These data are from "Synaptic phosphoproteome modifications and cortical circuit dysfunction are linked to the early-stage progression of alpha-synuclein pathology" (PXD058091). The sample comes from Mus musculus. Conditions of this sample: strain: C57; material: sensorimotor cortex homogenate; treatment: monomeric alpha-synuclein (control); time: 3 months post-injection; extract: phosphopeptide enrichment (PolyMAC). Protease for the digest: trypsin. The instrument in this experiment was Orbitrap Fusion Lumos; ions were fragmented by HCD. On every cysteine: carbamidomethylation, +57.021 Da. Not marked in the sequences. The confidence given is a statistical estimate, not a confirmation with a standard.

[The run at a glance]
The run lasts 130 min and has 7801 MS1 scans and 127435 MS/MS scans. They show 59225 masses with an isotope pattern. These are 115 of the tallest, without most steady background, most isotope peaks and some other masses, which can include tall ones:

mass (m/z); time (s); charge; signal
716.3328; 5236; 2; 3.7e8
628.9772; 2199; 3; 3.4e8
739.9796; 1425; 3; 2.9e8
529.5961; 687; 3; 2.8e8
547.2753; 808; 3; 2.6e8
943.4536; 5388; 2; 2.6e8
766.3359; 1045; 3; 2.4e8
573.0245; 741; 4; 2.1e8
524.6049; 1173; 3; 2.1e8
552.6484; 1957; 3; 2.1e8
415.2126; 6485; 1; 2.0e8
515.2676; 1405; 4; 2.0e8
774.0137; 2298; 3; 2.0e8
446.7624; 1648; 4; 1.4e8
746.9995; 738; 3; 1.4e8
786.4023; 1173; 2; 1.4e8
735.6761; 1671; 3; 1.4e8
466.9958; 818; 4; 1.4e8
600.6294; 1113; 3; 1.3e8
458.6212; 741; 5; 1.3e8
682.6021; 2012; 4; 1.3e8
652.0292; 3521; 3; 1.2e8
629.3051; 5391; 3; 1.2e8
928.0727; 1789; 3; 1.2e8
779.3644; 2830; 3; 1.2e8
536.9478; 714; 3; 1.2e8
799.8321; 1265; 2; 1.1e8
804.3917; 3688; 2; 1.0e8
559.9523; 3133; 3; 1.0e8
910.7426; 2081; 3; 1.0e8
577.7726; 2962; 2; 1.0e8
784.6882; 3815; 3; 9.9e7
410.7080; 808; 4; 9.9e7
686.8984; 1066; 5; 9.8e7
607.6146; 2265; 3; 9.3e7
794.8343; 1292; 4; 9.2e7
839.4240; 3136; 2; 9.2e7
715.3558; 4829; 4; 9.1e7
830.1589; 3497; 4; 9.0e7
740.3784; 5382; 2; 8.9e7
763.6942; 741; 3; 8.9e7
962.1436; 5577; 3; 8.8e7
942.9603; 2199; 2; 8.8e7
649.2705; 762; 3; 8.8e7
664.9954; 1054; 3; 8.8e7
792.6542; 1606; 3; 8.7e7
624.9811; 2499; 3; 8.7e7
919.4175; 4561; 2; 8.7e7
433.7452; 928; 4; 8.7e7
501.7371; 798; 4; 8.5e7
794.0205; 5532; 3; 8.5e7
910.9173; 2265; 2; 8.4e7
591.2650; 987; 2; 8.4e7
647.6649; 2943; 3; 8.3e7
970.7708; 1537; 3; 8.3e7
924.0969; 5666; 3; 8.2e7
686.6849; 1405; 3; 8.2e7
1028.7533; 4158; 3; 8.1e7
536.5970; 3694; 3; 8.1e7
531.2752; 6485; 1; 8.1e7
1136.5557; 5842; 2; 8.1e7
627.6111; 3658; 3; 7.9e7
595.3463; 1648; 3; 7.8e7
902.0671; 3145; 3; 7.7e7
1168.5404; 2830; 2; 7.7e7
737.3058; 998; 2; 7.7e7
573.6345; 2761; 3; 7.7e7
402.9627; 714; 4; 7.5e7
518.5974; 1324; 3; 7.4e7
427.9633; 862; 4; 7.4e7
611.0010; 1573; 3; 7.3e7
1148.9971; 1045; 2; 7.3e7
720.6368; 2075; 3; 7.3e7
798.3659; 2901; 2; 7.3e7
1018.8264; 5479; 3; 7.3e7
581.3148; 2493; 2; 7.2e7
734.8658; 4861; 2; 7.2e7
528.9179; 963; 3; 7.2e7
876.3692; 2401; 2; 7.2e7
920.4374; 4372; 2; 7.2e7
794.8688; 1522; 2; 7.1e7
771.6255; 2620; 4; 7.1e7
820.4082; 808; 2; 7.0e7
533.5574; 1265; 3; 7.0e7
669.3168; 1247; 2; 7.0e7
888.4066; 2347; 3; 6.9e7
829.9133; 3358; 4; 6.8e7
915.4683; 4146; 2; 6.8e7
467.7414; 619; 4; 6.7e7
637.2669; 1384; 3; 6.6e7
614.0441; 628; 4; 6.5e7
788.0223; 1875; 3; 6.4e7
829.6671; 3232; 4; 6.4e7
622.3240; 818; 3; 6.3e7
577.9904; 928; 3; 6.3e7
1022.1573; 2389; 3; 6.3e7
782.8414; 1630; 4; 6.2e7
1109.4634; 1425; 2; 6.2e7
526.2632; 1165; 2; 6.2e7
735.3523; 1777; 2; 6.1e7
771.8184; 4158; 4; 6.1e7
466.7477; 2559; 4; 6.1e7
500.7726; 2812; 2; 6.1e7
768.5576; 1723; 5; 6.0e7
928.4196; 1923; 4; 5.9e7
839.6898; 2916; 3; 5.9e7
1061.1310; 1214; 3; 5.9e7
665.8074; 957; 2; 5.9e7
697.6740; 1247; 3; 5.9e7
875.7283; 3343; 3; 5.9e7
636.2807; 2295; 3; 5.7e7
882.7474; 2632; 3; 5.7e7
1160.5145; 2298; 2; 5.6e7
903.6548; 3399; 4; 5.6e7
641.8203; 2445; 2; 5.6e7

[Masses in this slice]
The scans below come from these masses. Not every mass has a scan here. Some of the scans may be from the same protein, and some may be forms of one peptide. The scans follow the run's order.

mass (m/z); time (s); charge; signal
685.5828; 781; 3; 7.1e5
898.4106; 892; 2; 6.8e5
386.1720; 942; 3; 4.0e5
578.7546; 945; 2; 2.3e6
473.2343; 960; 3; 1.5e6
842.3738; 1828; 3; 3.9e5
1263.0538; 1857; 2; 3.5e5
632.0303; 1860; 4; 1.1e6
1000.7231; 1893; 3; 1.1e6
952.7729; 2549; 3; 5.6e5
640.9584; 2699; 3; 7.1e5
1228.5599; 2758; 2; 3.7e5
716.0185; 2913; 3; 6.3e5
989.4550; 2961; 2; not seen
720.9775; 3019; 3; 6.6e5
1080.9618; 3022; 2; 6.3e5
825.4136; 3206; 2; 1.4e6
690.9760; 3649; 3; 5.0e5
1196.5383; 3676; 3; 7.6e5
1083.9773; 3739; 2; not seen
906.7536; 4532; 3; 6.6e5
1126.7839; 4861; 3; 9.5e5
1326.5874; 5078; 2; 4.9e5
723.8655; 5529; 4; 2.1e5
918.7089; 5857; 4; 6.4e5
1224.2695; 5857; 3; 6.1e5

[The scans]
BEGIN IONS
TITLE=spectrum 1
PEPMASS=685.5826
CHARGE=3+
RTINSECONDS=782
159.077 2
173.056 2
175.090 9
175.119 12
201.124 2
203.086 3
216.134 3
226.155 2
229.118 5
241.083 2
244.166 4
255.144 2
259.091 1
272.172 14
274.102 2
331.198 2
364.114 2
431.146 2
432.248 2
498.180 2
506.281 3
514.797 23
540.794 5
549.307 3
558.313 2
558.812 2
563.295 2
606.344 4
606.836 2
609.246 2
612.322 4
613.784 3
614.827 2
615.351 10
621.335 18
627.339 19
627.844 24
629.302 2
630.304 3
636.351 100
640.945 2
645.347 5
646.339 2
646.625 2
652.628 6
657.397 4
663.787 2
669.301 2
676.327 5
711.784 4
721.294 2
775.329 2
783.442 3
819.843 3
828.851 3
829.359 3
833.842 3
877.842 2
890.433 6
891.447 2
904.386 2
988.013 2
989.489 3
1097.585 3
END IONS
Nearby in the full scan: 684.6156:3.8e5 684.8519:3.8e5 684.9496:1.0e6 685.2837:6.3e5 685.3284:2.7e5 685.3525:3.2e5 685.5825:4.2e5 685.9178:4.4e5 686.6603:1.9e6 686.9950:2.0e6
Fragment matches:
  244.166 y2
  331.198 y3
  432.248 y4
  657.397 y6
  203.086 b2
  226.155 y2-H2O
  783.442 y8-H3PO4
  877.842 y17-H3PO4²⁺
  175.090 a2
Possible identities:
#1 AMGDEESGDS(+79.97)DGS(+79.97)PKTSPK (uncertain)
#2 AMGDEES(+79.97)GDSDGS(+79.97)PKTSPK (outside chance)
#3 AMGDEES(+79.97)GDS(+79.97)DGSPKTSPK (outside chance)
From: Disks large-associated protein 3 (Dlgap3, Q6PFD5)

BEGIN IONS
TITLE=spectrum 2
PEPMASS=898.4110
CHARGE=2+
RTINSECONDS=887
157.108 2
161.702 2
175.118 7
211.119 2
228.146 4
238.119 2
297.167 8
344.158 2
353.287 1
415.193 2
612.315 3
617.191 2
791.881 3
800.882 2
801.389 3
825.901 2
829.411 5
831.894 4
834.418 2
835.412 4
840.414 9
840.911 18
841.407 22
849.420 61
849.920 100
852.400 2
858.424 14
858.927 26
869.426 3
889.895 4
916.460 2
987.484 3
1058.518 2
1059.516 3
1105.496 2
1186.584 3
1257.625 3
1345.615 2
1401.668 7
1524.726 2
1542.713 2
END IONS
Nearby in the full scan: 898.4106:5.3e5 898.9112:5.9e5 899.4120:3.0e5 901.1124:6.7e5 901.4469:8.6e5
Fragment matches:
  175.118 y1
  829.411 y9
  916.460 y10
  987.484 y11
  1058.518 y12
  1186.584 y14
  1257.625 y15
  1401.668 y17
  228.146 b2
  157.108 y1-H2O
  344.158 y3-NH3
  415.193 y4-NH3
  211.119 b2-NH3
  297.167 b3-H3PO4
  869.426 b11-H3PO4
  849.420 p-H3PO4²⁺
  889.895 p-NH3²⁺
  849.920 p-H3PO4²⁺ 13C
  1059.516 y12 13C
Possible identities:
#1 RAS(+79.97)GSAGAAASPSAAAAGER (probable)
From: Stromal interaction molecule 2 (Stim2, P83093)

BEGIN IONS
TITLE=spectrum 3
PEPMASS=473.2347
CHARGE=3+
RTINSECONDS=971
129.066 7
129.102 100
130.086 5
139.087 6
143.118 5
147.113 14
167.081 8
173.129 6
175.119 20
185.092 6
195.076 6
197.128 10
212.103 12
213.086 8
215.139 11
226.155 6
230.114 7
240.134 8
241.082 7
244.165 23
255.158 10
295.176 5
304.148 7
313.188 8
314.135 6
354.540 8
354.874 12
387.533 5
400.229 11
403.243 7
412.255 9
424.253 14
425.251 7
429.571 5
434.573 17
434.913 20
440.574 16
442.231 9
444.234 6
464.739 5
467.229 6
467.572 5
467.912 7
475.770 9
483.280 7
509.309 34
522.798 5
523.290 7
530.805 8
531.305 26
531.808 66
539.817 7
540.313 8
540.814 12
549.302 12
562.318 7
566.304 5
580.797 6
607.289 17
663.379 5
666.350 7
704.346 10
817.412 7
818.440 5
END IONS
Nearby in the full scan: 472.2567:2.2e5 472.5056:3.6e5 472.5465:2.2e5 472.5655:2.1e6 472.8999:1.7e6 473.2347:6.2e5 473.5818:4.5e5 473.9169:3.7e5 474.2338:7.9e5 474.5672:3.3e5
Fragment matches: no ion series assigned
Possible identities: unassigned

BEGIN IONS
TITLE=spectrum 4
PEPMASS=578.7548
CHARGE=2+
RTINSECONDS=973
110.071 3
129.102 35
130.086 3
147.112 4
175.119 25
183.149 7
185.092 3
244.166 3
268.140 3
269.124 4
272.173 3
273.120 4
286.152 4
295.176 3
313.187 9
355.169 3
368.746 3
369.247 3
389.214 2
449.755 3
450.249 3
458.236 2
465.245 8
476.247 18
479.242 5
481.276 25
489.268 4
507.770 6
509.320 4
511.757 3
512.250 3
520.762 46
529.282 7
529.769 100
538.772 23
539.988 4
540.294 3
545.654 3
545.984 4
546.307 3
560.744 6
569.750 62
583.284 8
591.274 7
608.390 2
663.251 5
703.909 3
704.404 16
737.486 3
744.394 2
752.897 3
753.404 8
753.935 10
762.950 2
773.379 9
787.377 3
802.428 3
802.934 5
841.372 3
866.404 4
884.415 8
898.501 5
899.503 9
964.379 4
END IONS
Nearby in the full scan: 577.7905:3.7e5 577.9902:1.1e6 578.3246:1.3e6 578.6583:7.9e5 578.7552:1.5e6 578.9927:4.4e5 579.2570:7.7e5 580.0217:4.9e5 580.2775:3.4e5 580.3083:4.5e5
Fragment matches:
  175.119 y1
  389.214 y3
  476.247 y4
  591.274 y5
  286.152 b2
  273.120 y2-NH3
  458.236 y4-H2O
  773.379 y7-H3PO4
  465.245 y8-H3PO4²⁺
  268.140 b2-H2O
  269.124 b2-NH3
  355.169 b3-H3PO4
  583.284 b5-H3PO4
  663.251 b5-H2O
  884.415 b8-H3PO4
  964.379 b8-H2O
  529.769 p-H3PO4²⁺
  569.750 p-H2O²⁺
Possible identities:
#1 ERS(+79.97)LDSVDR (secure)
From: Disks large-associated protein 3 (Dlgap3, Q6PFD5)

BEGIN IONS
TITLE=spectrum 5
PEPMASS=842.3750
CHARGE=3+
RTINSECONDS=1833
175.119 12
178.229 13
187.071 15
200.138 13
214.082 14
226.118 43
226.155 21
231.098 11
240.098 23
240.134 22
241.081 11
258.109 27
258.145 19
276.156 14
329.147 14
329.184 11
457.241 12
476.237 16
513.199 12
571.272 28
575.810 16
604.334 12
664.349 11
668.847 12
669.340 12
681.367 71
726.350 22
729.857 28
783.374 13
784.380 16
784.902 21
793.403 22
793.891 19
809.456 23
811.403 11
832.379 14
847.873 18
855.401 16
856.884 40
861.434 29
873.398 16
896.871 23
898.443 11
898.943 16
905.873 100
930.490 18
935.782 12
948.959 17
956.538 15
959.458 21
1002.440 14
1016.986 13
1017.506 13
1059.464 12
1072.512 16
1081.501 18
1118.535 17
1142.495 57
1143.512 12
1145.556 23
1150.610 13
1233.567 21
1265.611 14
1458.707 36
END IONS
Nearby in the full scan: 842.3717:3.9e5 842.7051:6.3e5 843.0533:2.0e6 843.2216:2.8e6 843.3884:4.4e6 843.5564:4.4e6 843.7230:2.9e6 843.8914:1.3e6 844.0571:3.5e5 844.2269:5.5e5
Fragment matches:
  175.119 y1
  681.367 y6
  809.456 y7
  956.538 y8
  1150.610 y10
  575.810 y10²⁺
  668.847 y12²⁺
  726.350 y13²⁺
  811.403 y15²⁺
  898.443 y17²⁺
  948.959 y18²⁺
  664.349 y6-NH3
  258.109 b3-H3PO4
  898.943 y17²⁺ 13C
Possible identities:
#1 S(+79.97)TSSGETSSGLDADGHFKPSPQPR (outside chance)
#2 STS(+79.97)SGETSSGLDADGHFKPSPQPR (outside chance)
#3 ST(+79.97)SSGETSSGLDADGHFKPSPQPR (outside chance)
#4 STSS(+79.97)GETSSGLDADGHFKPSPQPR (outside chance)
From: Microtubule-associated protein 9 (Map9, Q3TRR0)

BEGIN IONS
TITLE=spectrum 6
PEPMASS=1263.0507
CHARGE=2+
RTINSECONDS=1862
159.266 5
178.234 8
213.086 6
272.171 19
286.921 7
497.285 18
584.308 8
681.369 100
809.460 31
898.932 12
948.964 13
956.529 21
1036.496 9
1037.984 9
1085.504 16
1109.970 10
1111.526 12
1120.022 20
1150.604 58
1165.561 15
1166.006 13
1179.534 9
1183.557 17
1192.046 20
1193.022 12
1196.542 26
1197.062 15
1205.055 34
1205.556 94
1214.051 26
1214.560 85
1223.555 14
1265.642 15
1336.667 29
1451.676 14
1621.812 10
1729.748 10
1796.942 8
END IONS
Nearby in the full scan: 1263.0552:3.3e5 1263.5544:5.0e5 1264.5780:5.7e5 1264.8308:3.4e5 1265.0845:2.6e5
Fragment matches:
  272.171 y2
  497.285 y4
  584.308 y5
  681.369 y6
  809.460 y7
  956.529 y8
  1150.604 y10
  1265.642 y11
  1336.667 y12
  1451.676 y13
  1621.812 y15
  948.964 y18²⁺
  1085.504 y21²⁺
  1120.022 y22-H3PO4²⁺
  1214.051 p-H3PO4²⁺
Possible identities:
#1 STS(+79.97)SGETSSGLDADGHFKPSPQPR (favoured)
#2 STSS(+79.97)GETSSGLDADGHFKPSPQPR (outside chance)
From: Microtubule-associated protein 9 (Map9, Q3TRR0)

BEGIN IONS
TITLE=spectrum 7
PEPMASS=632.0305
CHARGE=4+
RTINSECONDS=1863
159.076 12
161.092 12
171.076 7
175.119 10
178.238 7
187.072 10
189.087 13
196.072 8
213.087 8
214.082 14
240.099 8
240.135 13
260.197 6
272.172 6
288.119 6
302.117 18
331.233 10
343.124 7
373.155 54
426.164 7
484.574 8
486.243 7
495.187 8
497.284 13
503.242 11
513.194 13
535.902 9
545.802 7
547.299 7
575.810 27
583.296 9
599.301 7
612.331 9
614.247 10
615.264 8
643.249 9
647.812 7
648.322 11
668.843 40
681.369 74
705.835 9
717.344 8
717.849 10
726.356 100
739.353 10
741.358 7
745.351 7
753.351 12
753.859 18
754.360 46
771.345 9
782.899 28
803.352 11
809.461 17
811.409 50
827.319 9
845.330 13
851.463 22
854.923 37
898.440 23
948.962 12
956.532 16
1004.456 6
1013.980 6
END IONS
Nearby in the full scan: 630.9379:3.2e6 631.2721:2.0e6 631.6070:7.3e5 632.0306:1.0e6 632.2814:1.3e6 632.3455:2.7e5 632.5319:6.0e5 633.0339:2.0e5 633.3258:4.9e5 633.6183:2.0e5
Fragment matches:
  175.119 y1
  272.172 y2
  497.284 y4
  681.369 y6
  809.461 y7
  956.532 y8
  547.299 y9²⁺
  575.810 y10²⁺
  668.843 y12²⁺
  726.356 y13²⁺
  484.574 y13³⁺
  782.899 y14²⁺
  811.409 y15²⁺
  854.923 y16²⁺
  898.440 y17²⁺
  599.301 y17³⁺
  948.962 y18²⁺
  189.087 b2
  717.344 y13-H2O²⁺
  717.849 y13-NH3²⁺
  171.076 b2-H2O
  161.092 a2
  159.076 int GE-CO
  187.072 int GE
  288.119 int GET
Possible identities:
#1 STSS(+79.97)GETSSGLDADGHFKPSPQPR (uncertain)
#2 STS(+79.97)SGETSSGLDADGHFKPSPQPR (uncertain)
From: Microtubule-associated protein 9 (Map9, Q3TRR0)

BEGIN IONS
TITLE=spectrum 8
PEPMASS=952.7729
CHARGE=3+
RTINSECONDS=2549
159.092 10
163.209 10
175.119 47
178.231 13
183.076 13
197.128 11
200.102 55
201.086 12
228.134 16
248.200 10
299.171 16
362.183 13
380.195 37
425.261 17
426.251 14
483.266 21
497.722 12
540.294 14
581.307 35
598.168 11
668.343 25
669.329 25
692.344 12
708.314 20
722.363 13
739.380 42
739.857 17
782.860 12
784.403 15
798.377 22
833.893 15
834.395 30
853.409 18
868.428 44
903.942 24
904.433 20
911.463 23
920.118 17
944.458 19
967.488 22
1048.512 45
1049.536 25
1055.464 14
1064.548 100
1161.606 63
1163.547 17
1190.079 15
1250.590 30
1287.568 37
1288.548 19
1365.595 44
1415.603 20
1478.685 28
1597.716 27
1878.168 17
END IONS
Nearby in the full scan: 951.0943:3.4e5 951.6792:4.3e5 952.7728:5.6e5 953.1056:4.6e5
Fragment matches:
  175.119 y1
  426.251 y4
  483.266 y5
  668.343 y7
  739.380 y8
  868.428 y9
  967.488 y10
  1064.548 y11
  1161.606 y12
  581.307 y12²⁺
  380.195 b3
  1287.568 b11
  1415.603 b12
  708.314 b12²⁺
  722.363 y8-NH3
  1190.079 y23-H3PO4²⁺
  362.183 b3-H2O
  1597.716 b14-H3PO4
  920.118 p-H3PO4³⁺
  183.076 int EA-H2O
  197.128 int PV
  201.086 int EA
Possible identities:
#1 ELHYGREESGEQLS(+79.97)PPVEAGQGPPGR (probable)
From: Zinc finger and BTB domain containing 16 (Zbtb16, Q3UQ17)
Likely interfering peptide: AQVQLDSDHLEEDIHR (2+), giving b2 200.102, b3 299.171, y3 425.261, y5 669.329, y6 798.377, y7 911.463, y8 1048.512, y9 1163.547, y11 1365.595, y12 1478.685

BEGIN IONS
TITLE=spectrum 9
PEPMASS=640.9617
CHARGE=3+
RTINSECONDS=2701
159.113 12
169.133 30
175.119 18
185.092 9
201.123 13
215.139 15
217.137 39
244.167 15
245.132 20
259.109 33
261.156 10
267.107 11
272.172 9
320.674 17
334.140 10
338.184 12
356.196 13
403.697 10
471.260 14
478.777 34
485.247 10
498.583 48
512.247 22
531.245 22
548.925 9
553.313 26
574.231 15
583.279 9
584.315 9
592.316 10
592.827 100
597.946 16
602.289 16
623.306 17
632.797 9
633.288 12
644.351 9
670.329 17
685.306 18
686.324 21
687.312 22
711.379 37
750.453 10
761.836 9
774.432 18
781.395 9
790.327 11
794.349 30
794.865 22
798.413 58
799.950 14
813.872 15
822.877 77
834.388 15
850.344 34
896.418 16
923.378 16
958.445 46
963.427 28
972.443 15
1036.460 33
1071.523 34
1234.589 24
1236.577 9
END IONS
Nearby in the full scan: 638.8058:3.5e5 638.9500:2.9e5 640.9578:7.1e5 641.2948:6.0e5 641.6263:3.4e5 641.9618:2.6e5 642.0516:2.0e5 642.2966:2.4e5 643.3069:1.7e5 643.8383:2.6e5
Fragment matches:
  553.313 y4
  320.674 y5²⁺
  711.379 y6
  356.196 y6²⁺
  798.413 y7
  958.445 y8
  1071.523 y9
  1234.589 y10
  686.324 y11²⁺
  794.349 y13²⁺
  822.877 y14²⁺
  548.925 y14³⁺
  896.418 y15²⁺
  597.946 y15³⁺
  334.140 b3
  850.344 b7
  963.427 b8
  623.306 y5-NH3
  781.395 y7-NH3
  813.872 y14-H2O²⁺
  259.109 b2-H2O
  267.107 int EH
Possible identities:
#1 (+42.01)-SFGSEHYLCSASSYRK (probable)
From: Alpha-internexin (Ina, P46660)

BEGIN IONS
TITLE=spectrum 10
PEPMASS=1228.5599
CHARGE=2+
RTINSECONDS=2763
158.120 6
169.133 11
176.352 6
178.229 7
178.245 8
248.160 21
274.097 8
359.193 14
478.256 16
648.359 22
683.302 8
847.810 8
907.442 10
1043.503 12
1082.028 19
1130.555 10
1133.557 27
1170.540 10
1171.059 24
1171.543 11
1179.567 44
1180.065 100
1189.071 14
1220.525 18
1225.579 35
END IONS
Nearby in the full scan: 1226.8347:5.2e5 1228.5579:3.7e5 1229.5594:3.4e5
Fragment matches:
  248.160 y2
  478.256 y4
  648.359 y6
  907.442 y8
  1133.557 y10
  359.193 y3-H2O
  1225.579 b13-H3PO4
  1179.567 p-H3PO4²⁺
  1180.065 p-H3PO4²⁺ 13C
Possible identities:
#1 GESPVTADVSRGS(+79.97)PECVGLTETK (outside chance)
#2 GES(+79.97)PVTADVSRGSPECVGLTETK (outside chance)
From: Stromal interaction molecule 2 (Stim2, P83093), if the peptide is right

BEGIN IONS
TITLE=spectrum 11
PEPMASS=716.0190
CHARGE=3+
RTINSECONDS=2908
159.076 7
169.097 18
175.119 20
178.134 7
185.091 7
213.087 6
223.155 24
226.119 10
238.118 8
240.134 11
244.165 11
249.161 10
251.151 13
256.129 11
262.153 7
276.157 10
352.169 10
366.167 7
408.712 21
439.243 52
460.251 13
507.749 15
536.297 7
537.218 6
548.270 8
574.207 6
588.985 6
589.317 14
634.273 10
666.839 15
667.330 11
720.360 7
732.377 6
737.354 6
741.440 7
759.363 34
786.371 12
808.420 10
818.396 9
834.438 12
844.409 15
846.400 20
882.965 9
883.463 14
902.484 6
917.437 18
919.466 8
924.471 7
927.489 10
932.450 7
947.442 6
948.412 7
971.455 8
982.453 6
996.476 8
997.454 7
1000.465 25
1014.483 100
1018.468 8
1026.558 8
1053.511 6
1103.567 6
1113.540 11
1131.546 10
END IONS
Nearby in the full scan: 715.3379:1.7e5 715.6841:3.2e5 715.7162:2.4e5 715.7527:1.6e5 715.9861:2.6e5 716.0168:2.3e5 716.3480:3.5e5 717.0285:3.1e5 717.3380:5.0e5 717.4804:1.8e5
Fragment matches:
  175.119 y1
  262.153 y2
  818.396 y7
  932.450 y20²⁺
  996.476 y22²⁺
  226.119 b3
  786.371 b19²⁺
  1000.465 y9-H2O
  846.400 y18-H2O²⁺
Possible identities:
#1 GPAGPGPGPGSGAAPEARSESPSR (favoured)
From: Disks large-associated protein 3 (Dlgap3, Q6PFD5), if the peptide is right

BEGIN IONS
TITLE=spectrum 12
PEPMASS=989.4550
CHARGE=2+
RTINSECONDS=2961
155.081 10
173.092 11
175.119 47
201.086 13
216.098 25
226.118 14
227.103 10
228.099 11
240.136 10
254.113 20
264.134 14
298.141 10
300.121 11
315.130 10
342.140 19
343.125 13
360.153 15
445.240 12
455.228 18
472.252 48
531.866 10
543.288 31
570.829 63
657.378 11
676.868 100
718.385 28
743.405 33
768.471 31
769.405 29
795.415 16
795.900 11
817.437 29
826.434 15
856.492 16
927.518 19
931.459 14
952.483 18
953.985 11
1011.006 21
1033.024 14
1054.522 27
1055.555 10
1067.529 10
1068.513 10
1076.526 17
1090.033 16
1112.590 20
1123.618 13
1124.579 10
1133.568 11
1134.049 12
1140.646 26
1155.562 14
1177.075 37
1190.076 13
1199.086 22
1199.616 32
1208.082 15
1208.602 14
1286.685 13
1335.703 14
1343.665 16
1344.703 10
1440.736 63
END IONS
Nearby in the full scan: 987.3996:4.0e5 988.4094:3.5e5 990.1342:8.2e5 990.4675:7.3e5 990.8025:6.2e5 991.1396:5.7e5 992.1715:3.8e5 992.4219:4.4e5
Fragment matches:
  175.119 y1
  472.252 y4
  543.288 y5
  743.405 y7
  856.492 y8
  927.518 y9
  1112.590 y11
  1199.616 y12
  1286.685 y13
  1343.665 y14
  1440.736 y15
  769.405 y16²⁺
  455.228 y4-NH3
  343.125 b4-H3PO4
  240.136 int APA
  298.141 int PAE
  360.153 int SSGQ
Possible identities:
#1 SADS(+79.97)PPGSSGQALSLAPAER (favoured)
#2 S(+79.97)ADSPPGSSGQALSLAPAER (outside chance)
From: Sine oculis-binding protein homolog (Sobp, Q0P5V2)

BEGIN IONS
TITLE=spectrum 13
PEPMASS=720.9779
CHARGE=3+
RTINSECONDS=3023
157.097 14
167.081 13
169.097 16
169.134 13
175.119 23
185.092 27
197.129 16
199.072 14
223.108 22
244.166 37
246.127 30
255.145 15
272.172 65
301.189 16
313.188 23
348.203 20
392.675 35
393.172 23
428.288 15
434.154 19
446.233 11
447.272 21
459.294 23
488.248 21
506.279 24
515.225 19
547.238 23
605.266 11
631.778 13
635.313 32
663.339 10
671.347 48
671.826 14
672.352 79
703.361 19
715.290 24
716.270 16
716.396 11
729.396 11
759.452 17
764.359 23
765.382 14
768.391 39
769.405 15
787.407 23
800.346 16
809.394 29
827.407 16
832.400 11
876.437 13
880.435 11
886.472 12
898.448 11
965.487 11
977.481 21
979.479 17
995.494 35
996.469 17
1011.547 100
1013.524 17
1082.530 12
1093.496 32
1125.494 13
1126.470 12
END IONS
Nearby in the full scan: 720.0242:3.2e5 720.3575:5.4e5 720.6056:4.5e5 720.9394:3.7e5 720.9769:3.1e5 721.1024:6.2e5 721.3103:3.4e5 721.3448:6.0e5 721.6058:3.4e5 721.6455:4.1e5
Fragment matches:
  175.119 y1
  272.172 y2
  446.233 y4
  671.347 y6
  547.238 y10²⁺
  434.154 b3
  255.145 y2-NH3
  827.407 y8-H3PO4
  995.494 y10-H3PO4
  1082.530 y11-H3PO4
  800.346 b7-H2O
  246.127 a2
Possible identities:
#1 CICPSLSYSPASS(+79.97)PQSSPR (probable)
#2 CICPSLSYSPAS(+79.97)SPQSSPR (outside chance)
From: Calcium/calmodulin-dependent protein kinase kinase 2 (Camkk2, Q8C078)

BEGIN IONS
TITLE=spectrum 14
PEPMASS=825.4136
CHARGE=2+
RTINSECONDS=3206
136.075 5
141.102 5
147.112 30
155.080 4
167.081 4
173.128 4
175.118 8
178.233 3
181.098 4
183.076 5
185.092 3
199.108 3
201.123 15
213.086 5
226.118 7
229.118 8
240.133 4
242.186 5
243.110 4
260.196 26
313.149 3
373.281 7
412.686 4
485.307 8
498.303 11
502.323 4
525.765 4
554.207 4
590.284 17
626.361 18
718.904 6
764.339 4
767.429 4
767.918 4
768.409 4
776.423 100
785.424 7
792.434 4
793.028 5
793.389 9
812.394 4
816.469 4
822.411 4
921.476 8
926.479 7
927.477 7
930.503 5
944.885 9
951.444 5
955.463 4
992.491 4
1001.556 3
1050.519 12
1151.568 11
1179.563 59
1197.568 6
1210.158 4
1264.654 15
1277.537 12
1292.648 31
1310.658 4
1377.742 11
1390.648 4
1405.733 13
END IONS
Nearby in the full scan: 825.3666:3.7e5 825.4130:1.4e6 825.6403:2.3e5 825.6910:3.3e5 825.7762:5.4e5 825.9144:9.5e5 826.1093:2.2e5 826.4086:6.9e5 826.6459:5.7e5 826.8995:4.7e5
Fragment matches:
  147.112 y1
  260.196 y2
  373.281 y3
  502.323 y4
  229.118 b2
  498.303 b4
  626.361 b5
  1277.537 b10
  242.186 y2-H2O
  926.479 y8-H3PO4
  718.904 y12-H3PO4²⁺
  792.434 b7-H3PO4
  921.476 b8-H3PO4
  1050.519 b9-H3PO4
  525.765 b9-H3PO4²⁺
  1179.563 b10-H3PO4
  590.284 b10-H3PO4²⁺
  1292.648 b11-H3PO4
  1405.733 b12-H3PO4
  201.123 a2
  776.423 p-H3PO4²⁺
  226.118 int QP
  927.477 y8-H3PO4 13C
Possible identities:
#1 DIIRQPS(+79.97)EEEIIK (secure)
From: Astrocytic phosphoprotein PEA-15 (Pea15, Q62048)

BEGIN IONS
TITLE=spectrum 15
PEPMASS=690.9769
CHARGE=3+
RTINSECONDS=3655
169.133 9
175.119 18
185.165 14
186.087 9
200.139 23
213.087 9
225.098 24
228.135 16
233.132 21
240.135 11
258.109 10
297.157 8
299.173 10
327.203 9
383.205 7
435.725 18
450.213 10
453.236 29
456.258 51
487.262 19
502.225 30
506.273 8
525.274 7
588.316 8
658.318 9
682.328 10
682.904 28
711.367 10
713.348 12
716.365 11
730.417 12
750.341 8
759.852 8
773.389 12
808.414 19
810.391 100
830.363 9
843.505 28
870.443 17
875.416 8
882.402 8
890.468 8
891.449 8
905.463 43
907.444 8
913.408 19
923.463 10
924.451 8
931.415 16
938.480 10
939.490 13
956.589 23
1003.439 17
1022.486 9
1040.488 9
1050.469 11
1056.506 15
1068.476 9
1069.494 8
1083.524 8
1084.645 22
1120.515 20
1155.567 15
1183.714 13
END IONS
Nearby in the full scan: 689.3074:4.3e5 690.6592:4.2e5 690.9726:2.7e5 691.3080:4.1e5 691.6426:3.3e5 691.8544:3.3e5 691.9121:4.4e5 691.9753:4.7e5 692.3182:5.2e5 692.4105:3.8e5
Fragment matches:
  175.119 y1
  456.258 y4
  1003.439 y8
  502.225 y8²⁺
  225.098 b2
  830.363 b7
  931.415 b8
  1068.476 b9
  525.274 y5-H3PO4
  808.414 y7-H3PO4
  905.463 y8-H3PO4
  453.236 y8-H3PO4²⁺
  913.408 b8-H2O
  1050.469 b9-H2O
  658.318 p-H3PO4³⁺
Possible identities:
#1 HSFLESETHPPWS(+79.97)PPSR (secure)
From: Microtubule-associated protein 9 (Map9, Q3TRR0)
Likely interfering peptide: QAVQILQQVTVR (2+), giving b3 299.173, y6 730.417, y7 843.505, y8 956.589, y9 1084.645, y10 1183.714

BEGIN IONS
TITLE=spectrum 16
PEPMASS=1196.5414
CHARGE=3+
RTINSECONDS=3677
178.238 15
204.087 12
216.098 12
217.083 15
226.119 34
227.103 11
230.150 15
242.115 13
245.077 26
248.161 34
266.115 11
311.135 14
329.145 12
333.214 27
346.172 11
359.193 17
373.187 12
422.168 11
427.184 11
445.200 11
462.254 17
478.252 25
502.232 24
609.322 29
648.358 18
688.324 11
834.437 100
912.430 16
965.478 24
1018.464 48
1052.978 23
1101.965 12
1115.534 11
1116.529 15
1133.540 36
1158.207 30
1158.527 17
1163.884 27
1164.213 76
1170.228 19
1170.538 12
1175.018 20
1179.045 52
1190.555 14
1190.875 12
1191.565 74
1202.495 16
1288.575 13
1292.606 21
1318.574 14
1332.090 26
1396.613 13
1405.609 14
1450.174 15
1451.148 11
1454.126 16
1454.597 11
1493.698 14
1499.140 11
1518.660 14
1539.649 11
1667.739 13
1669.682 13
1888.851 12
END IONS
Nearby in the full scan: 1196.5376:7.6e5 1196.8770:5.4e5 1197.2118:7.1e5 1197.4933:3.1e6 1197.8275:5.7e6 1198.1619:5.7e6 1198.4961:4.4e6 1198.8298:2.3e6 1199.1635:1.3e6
Fragment matches:
  248.161 y2
  478.252 y4
  648.358 y6
  1133.540 y10
  1451.148 y27²⁺
  245.077 b2
  445.200 b4
  1318.574 b12
  1405.609 b13
  1888.851 b18
  1499.140 b28²⁺
  230.150 y2-H2O
  359.193 y3-H2O
  1115.534 y10-H2O
  1116.529 y10-NH3
  427.184 b4-H2O
  1179.045 b23-H3PO4²⁺
  1332.090 b25-H2O²⁺
  1450.174 b28-H3PO4²⁺
  217.083 a2
  1163.884 p-H3PO4³⁺
  1190.875 p-NH3³⁺
  1164.213 p-H3PO4³⁺ 13C
Possible identities:
#1 DELSLEDSSRGESPVTADVSRGS(+79.97)PECVGLTETK (favoured)
#2 DELSLEDSSRGESPVTADVS(+79.97)RGSPECVGLTETK (outside chance)
From: Stromal interaction molecule 2 (Stim2, P83093)

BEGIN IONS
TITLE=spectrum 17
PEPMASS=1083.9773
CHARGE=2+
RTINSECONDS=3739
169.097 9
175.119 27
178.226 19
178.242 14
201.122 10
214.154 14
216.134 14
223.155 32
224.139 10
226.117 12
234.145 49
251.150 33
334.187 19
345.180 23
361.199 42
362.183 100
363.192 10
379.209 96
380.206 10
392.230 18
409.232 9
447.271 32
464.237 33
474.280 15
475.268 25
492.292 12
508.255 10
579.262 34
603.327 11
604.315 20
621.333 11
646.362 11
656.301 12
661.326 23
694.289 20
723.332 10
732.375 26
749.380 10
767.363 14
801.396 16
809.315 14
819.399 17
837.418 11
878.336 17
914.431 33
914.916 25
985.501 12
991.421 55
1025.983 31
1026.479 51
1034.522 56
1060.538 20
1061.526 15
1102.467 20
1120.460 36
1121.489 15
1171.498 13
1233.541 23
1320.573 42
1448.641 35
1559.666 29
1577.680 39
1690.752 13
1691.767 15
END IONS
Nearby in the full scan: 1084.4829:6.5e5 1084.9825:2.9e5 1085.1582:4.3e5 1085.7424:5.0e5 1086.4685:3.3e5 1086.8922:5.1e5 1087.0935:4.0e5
Fragment matches:
  234.145 y2
  363.192 y3
  464.237 y4
  579.262 y5
  694.289 y6
  809.315 y7
  379.209 b3
  492.292 b4
  621.333 b5
  216.134 y2-H2O
  345.180 y3-H2O
  878.336 y8-H3PO4
  991.421 y9-H3PO4
  1120.460 y10-H3PO4
  1233.541 y11-H3PO4
  1320.573 y12-H3PO4
  1448.641 y14-H3PO4
  1577.680 y15-H3PO4
  1690.752 y16-H3PO4
  224.139 b2-H2O
  361.199 b3-H2O
  362.183 b3-NH3
  474.280 b4-H2O
  603.327 b5-H2O
  604.315 b5-NH3
  661.326 b6-NH3
  732.375 b7-NH3
  819.399 b8-NH3
  1060.538 b10-H2O
  1061.526 b10-NH3
  214.154 a2
  201.122 int SL
  223.155 int LH-CO
  251.150 int LH
  1691.767 y16-H3PO4 13C
Possible identities:
#1 QLHIEGASLELS(+79.97)DDDTESK (secure)
From: Myosin-10 (Myh10, Q61879)

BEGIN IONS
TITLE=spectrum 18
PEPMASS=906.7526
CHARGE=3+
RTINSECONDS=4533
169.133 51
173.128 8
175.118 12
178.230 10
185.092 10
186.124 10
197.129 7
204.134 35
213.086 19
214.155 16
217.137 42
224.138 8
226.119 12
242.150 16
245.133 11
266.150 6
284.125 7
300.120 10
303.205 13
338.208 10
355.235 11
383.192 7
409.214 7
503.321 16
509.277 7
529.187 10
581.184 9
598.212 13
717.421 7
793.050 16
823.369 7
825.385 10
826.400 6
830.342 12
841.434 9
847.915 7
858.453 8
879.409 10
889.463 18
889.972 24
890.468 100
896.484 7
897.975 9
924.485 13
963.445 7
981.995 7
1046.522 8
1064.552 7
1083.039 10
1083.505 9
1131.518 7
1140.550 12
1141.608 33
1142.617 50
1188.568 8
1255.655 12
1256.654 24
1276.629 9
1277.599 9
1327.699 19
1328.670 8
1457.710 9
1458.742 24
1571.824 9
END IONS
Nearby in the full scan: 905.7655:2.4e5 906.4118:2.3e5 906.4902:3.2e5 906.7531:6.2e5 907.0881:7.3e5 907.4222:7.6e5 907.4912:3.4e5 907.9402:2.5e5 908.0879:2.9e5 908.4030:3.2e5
Fragment matches:
  204.134 y2
  303.205 y3
  503.321 y5
  717.421 y7
  841.434 y16²⁺
  889.972 y17²⁺
  1131.518 y21²⁺
  245.133 b2
  186.124 y2-H2O
  924.485 y18-H3PO4²⁺
  981.995 y19-H3PO4²⁺
  1188.568 y23-H3PO4²⁺
  217.137 a2
  266.150 int PPA
  284.125 int EPG
  300.120 int PDS
  383.192 int PGEV
Possible identities:
#1 IMPDSNDS(+79.97)PPAEREPGEVVDSLVGK (probable)
From: Spindlin-1 (Spin1, Q61142)

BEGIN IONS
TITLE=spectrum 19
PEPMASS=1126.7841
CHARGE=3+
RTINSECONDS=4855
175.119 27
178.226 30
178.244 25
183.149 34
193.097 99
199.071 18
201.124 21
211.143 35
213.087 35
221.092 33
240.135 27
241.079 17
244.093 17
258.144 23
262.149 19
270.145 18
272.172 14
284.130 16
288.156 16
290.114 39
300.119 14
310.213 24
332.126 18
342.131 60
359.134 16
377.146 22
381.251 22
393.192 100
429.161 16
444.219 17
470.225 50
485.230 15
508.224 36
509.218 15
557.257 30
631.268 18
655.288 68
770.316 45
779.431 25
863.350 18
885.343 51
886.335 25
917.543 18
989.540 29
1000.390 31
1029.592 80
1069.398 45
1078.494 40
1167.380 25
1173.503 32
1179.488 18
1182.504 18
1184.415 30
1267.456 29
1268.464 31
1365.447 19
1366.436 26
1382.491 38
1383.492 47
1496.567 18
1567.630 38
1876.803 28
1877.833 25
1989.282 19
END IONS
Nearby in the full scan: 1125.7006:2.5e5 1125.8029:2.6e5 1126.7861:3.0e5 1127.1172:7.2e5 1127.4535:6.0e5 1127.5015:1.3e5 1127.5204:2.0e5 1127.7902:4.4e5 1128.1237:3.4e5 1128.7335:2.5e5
Fragment matches:
  175.119 y1
  262.149 y2
  393.192 y3
  508.224 y4
  655.288 y5
  770.316 y6
  885.343 y7
  1167.380 y9
  221.092 b2
  1179.488 b11
  1069.398 y9-H3PO4
  1184.415 y10-H3PO4
  1365.447 y11-H3PO4
  290.114 b3-H2O
  377.146 b4-H2O
  193.097 a2
  270.145 int SSL-H2O
  288.156 int SSL
  300.119 int SPD
  310.213 int PLV
  342.131 int PDE
  381.251 int PLVA
  429.161 int SPDE
  470.225 int PDEK
Possible identities:
#1 GYSSLDQSPDEKPLVALDT(+79.97)DS(+79.97)DDDFDMSR (favoured)
#2 GYSSLDQS(+79.97)PDEKPLVALDTDS(+79.97)DDDFDMSR (outside chance)
From: Protein FAM219A (Fam219a, Q9D772)

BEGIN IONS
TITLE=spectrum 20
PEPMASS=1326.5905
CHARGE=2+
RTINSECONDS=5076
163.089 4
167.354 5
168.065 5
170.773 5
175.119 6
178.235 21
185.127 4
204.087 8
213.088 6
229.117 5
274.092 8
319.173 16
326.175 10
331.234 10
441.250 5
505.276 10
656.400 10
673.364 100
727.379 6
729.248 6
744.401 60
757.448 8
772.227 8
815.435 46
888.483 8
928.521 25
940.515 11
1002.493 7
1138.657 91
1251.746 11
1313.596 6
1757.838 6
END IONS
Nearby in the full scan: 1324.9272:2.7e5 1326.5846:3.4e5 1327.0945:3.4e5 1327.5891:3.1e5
Fragment matches:
  175.119 y1
  319.173 y3
  505.276 y5
  673.364 y7
  744.401 y8
  815.435 y9
  928.521 y10
  1138.657 y12
  1251.746 y13
  185.127 b2
  441.250 b5
  727.379 y8-NH3
Possible identities:
#1 AIQAGCS(+79.97)QDDDCLPLLAAPASVSGR (probable)
From: Disks large-associated protein 3 (Dlgap3, Q6PFD5)

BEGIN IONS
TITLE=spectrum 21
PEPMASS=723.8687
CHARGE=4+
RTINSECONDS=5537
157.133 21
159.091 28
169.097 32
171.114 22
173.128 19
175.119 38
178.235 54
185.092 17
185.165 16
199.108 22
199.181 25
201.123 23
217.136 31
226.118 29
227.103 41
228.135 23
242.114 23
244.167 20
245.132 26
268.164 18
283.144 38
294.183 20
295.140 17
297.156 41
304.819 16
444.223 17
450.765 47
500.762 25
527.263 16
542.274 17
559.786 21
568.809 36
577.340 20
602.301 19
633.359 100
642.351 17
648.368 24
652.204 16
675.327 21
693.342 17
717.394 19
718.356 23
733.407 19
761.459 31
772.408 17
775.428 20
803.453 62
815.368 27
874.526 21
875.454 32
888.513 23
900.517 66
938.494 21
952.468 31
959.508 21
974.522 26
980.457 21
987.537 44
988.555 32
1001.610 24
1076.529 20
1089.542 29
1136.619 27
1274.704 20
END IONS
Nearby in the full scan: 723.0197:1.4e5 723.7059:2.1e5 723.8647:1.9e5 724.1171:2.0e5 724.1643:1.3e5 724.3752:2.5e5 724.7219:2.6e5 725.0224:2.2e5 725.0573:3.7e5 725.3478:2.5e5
Fragment matches:
  633.359 y5
  803.453 y7
  900.517 y8
  450.765 y8²⁺
  987.537 y9
  1274.704 y12
  775.428 y14²⁺
  815.368 b8
  169.097 b2-H2O
  717.394 b8-H3PO4
  268.164 int PAV
  294.183 int PPV
  297.156 int PAQ
  444.223 int PAQF
Possible identities:
#1 VSAS(+79.97)PPPVTASTPAQFTSVSPAVPEFLK (uncertain)
#2 VS(+79.97)ASPPPVTASTPAQFTSVSPAVPEFLK (outside chance)
From: Myocardin-related transcription factor B (Mrtfb, P59759)

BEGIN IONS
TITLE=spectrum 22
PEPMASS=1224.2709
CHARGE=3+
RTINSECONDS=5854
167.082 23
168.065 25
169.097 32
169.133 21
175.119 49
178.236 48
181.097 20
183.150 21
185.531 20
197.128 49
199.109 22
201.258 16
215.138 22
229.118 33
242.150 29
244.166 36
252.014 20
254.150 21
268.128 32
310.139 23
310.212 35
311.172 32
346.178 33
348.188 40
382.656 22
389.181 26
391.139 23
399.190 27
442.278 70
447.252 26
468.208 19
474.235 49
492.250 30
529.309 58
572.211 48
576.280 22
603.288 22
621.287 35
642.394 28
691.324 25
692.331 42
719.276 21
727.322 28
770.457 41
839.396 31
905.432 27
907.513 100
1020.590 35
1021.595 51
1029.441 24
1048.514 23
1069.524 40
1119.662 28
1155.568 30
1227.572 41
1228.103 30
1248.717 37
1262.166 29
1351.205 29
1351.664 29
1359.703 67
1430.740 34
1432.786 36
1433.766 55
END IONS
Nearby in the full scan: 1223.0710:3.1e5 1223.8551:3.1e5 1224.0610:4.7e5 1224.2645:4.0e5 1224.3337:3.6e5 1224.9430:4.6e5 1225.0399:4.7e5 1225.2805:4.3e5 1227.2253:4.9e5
Fragment matches:
  175.119 y1
  442.278 y4
  529.309 y5
  642.394 y6
  770.457 y7
  907.513 y8
  1020.590 y9
  1119.662 y10
  1432.786 y13
  242.150 b2
  311.172 b3-H3PO4
  391.139 b3-H2O
  310.212 int PVL
  399.190 int PTEA
Possible identities:
#1 QLS(+79.97)PTEAFPVLVGDMDNSGSLNAQVIHQLSPGLR (probable)
From: Mitochondrial import receptor subunit TOM40 homolog (Tomm40, Q9QYA2)

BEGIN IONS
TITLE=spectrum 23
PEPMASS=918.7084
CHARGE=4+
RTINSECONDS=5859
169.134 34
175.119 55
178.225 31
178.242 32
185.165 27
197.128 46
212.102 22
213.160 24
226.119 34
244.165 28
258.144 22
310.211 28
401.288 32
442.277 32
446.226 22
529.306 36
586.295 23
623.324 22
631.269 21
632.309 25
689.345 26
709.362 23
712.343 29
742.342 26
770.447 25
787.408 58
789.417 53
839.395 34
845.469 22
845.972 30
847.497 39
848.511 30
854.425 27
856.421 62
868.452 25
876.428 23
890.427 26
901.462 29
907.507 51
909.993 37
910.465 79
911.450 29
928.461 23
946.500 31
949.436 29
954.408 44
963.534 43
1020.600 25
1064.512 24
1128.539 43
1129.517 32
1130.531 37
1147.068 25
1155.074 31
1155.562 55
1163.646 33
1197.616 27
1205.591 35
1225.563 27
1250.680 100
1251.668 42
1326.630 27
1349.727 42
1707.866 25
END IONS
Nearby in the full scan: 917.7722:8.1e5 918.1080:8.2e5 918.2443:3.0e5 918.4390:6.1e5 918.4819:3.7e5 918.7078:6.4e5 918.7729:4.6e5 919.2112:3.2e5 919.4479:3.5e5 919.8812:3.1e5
Fragment matches:
  175.119 y1
  442.277 y4
  529.306 y5
  770.447 y7
  907.507 y8
  1020.600 y9
  845.469 y16²⁺
  946.500 y18²⁺
  1155.562 y22²⁺
  954.408 b8
  709.362 b7-H3PO4
  856.421 b8-H3PO4
  258.144 int GSL
  310.211 int PVL
  845.972 y16²⁺ 13C
Possible identities:
#1 QLS(+79.97)PTEAFPVLVGDMDN(+0.98)SGSLNAQVIHQLSPGLR (outside chance)
#2 QLS(+79.97)PTEAFPVLVGDMDNSGSLNAQVIHQLSPGLR at M+1 (outside chance)
#3 QLS(+79.97)PTEAFPVLVGDMDNSGSLN(+0.98)AQVIHQLSPGLR (outside chance)
#4 QLSPT(+79.97)EAFPVLVGDMDNSGSLNAQVIHQLSPGLR at M+1 (outside chance)
From: Mitochondrial import receptor subunit TOM40 homolog (Tomm40, Q9QYA2)

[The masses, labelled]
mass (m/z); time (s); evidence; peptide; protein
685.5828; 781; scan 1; AMGDEESGDS(+79.97)DGS(+79.97)PKTSPK (site uncertain); Dlgap3
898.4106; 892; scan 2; RAS(+79.97)GSAGAAASPSAAAAGER; Stim2
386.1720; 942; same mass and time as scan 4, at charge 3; ERS(+79.97)LDSVDR; Dlgap3
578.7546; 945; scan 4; ERS(+79.97)LDSVDR; Dlgap3
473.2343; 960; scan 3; not assigned; -
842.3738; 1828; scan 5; S(+79.97)TSSGETSSGLDADGHFKPSPQPR (site uncertain); Map9
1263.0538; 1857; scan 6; STS(+79.97)SGETSSGLDADGHFKPSPQPR (site uncertain); Map9
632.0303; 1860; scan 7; STSS(+79.97)GETSSGLDADGHFKPSPQPR (site uncertain); Map9
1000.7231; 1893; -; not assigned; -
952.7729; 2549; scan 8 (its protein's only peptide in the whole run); ELHYGREESGEQLS(+79.97)PPVEAGQGPPGR; Zbtb16 (rests on one peptide)
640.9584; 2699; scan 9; (+42.01)-SFGSEHYLCSASSYRK; Ina
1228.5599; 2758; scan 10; GESPVTADVSRGS(+79.97)PECVGLTETK (only a guess); Stim2, if the peptide is right
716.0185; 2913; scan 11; GPAGPGPGPGSGAAPEARSESPSR (uncertain); Dlgap3, if the peptide is right
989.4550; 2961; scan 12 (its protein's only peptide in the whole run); SADS(+79.97)PPGSSGQALSLAPAER (site uncertain); Sobp (rests on one peptide)
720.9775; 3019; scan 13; CICPSLSYSPASS(+79.97)PQSSPR (site uncertain); Camkk2
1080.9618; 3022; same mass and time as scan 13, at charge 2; CICPSLSYSPASS(+79.97)PQSSPR (site uncertain); Camkk2
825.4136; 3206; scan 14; DIIRQPS(+79.97)EEEIIK; Pea15
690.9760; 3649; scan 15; HSFLESETHPPWS(+79.97)PPSR; Map9
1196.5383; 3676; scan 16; DELSLEDSSRGESPVTADVSRGS(+79.97)PECVGLTETK (site uncertain); Stim2
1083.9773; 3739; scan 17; QLHIEGASLELS(+79.97)DDDTESK; Myh10
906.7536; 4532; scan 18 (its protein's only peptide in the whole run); IMPDSNDS(+79.97)PPAEREPGEVVDSLVGK; Spin1 (rests on one peptide)
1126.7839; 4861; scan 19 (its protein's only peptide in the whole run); GYSSLDQSPDEKPLVALDT(+79.97)DS(+79.97)DDDFDMSR (site uncertain); Fam219a (rests on one peptide)
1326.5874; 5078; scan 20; AIQAGCS(+79.97)QDDDCLPLLAAPASVSGR; Dlgap3
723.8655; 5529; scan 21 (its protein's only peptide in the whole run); VSAS(+79.97)PPPVTASTPAQFTSVSPAVPEFLK (site uncertain); Mrtfb (rests on one peptide)
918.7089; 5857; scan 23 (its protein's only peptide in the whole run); QLS(+79.97)PTEAFPVLVGDMDN(+0.98)SGSLNAQVIHQLSPGLR (modification uncertain); Tomm40 (rests on one peptide)
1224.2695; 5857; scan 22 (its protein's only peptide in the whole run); QLS(+79.97)PTEAFPVLVGDMDNSGSLNAQVIHQLSPGLR; Tomm40 (rests on one peptide)

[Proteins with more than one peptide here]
- Scans 1, 4 and 20: 3 peptides of Disks large-associated protein 3 (Dlgap3, Q6PFD5). These scans cover residues 398-416, 504-528 and 928-936 of its 977 residues. Scan 11 may belong here too.
- Scans 2 and 16: 2 peptides of Stromal interaction molecule 2 (Stim2, P83093). These scans cover residues 26-45 and 628-660 of its 746 residues. Scan 10 may belong here too.
- Scans 5, 6, 7 and 15: 2 peptides of Microtubule-associated protein 9 (Map9, Q3TRR0). These scans cover residues 158-181 and 623-639 of its 646 residues.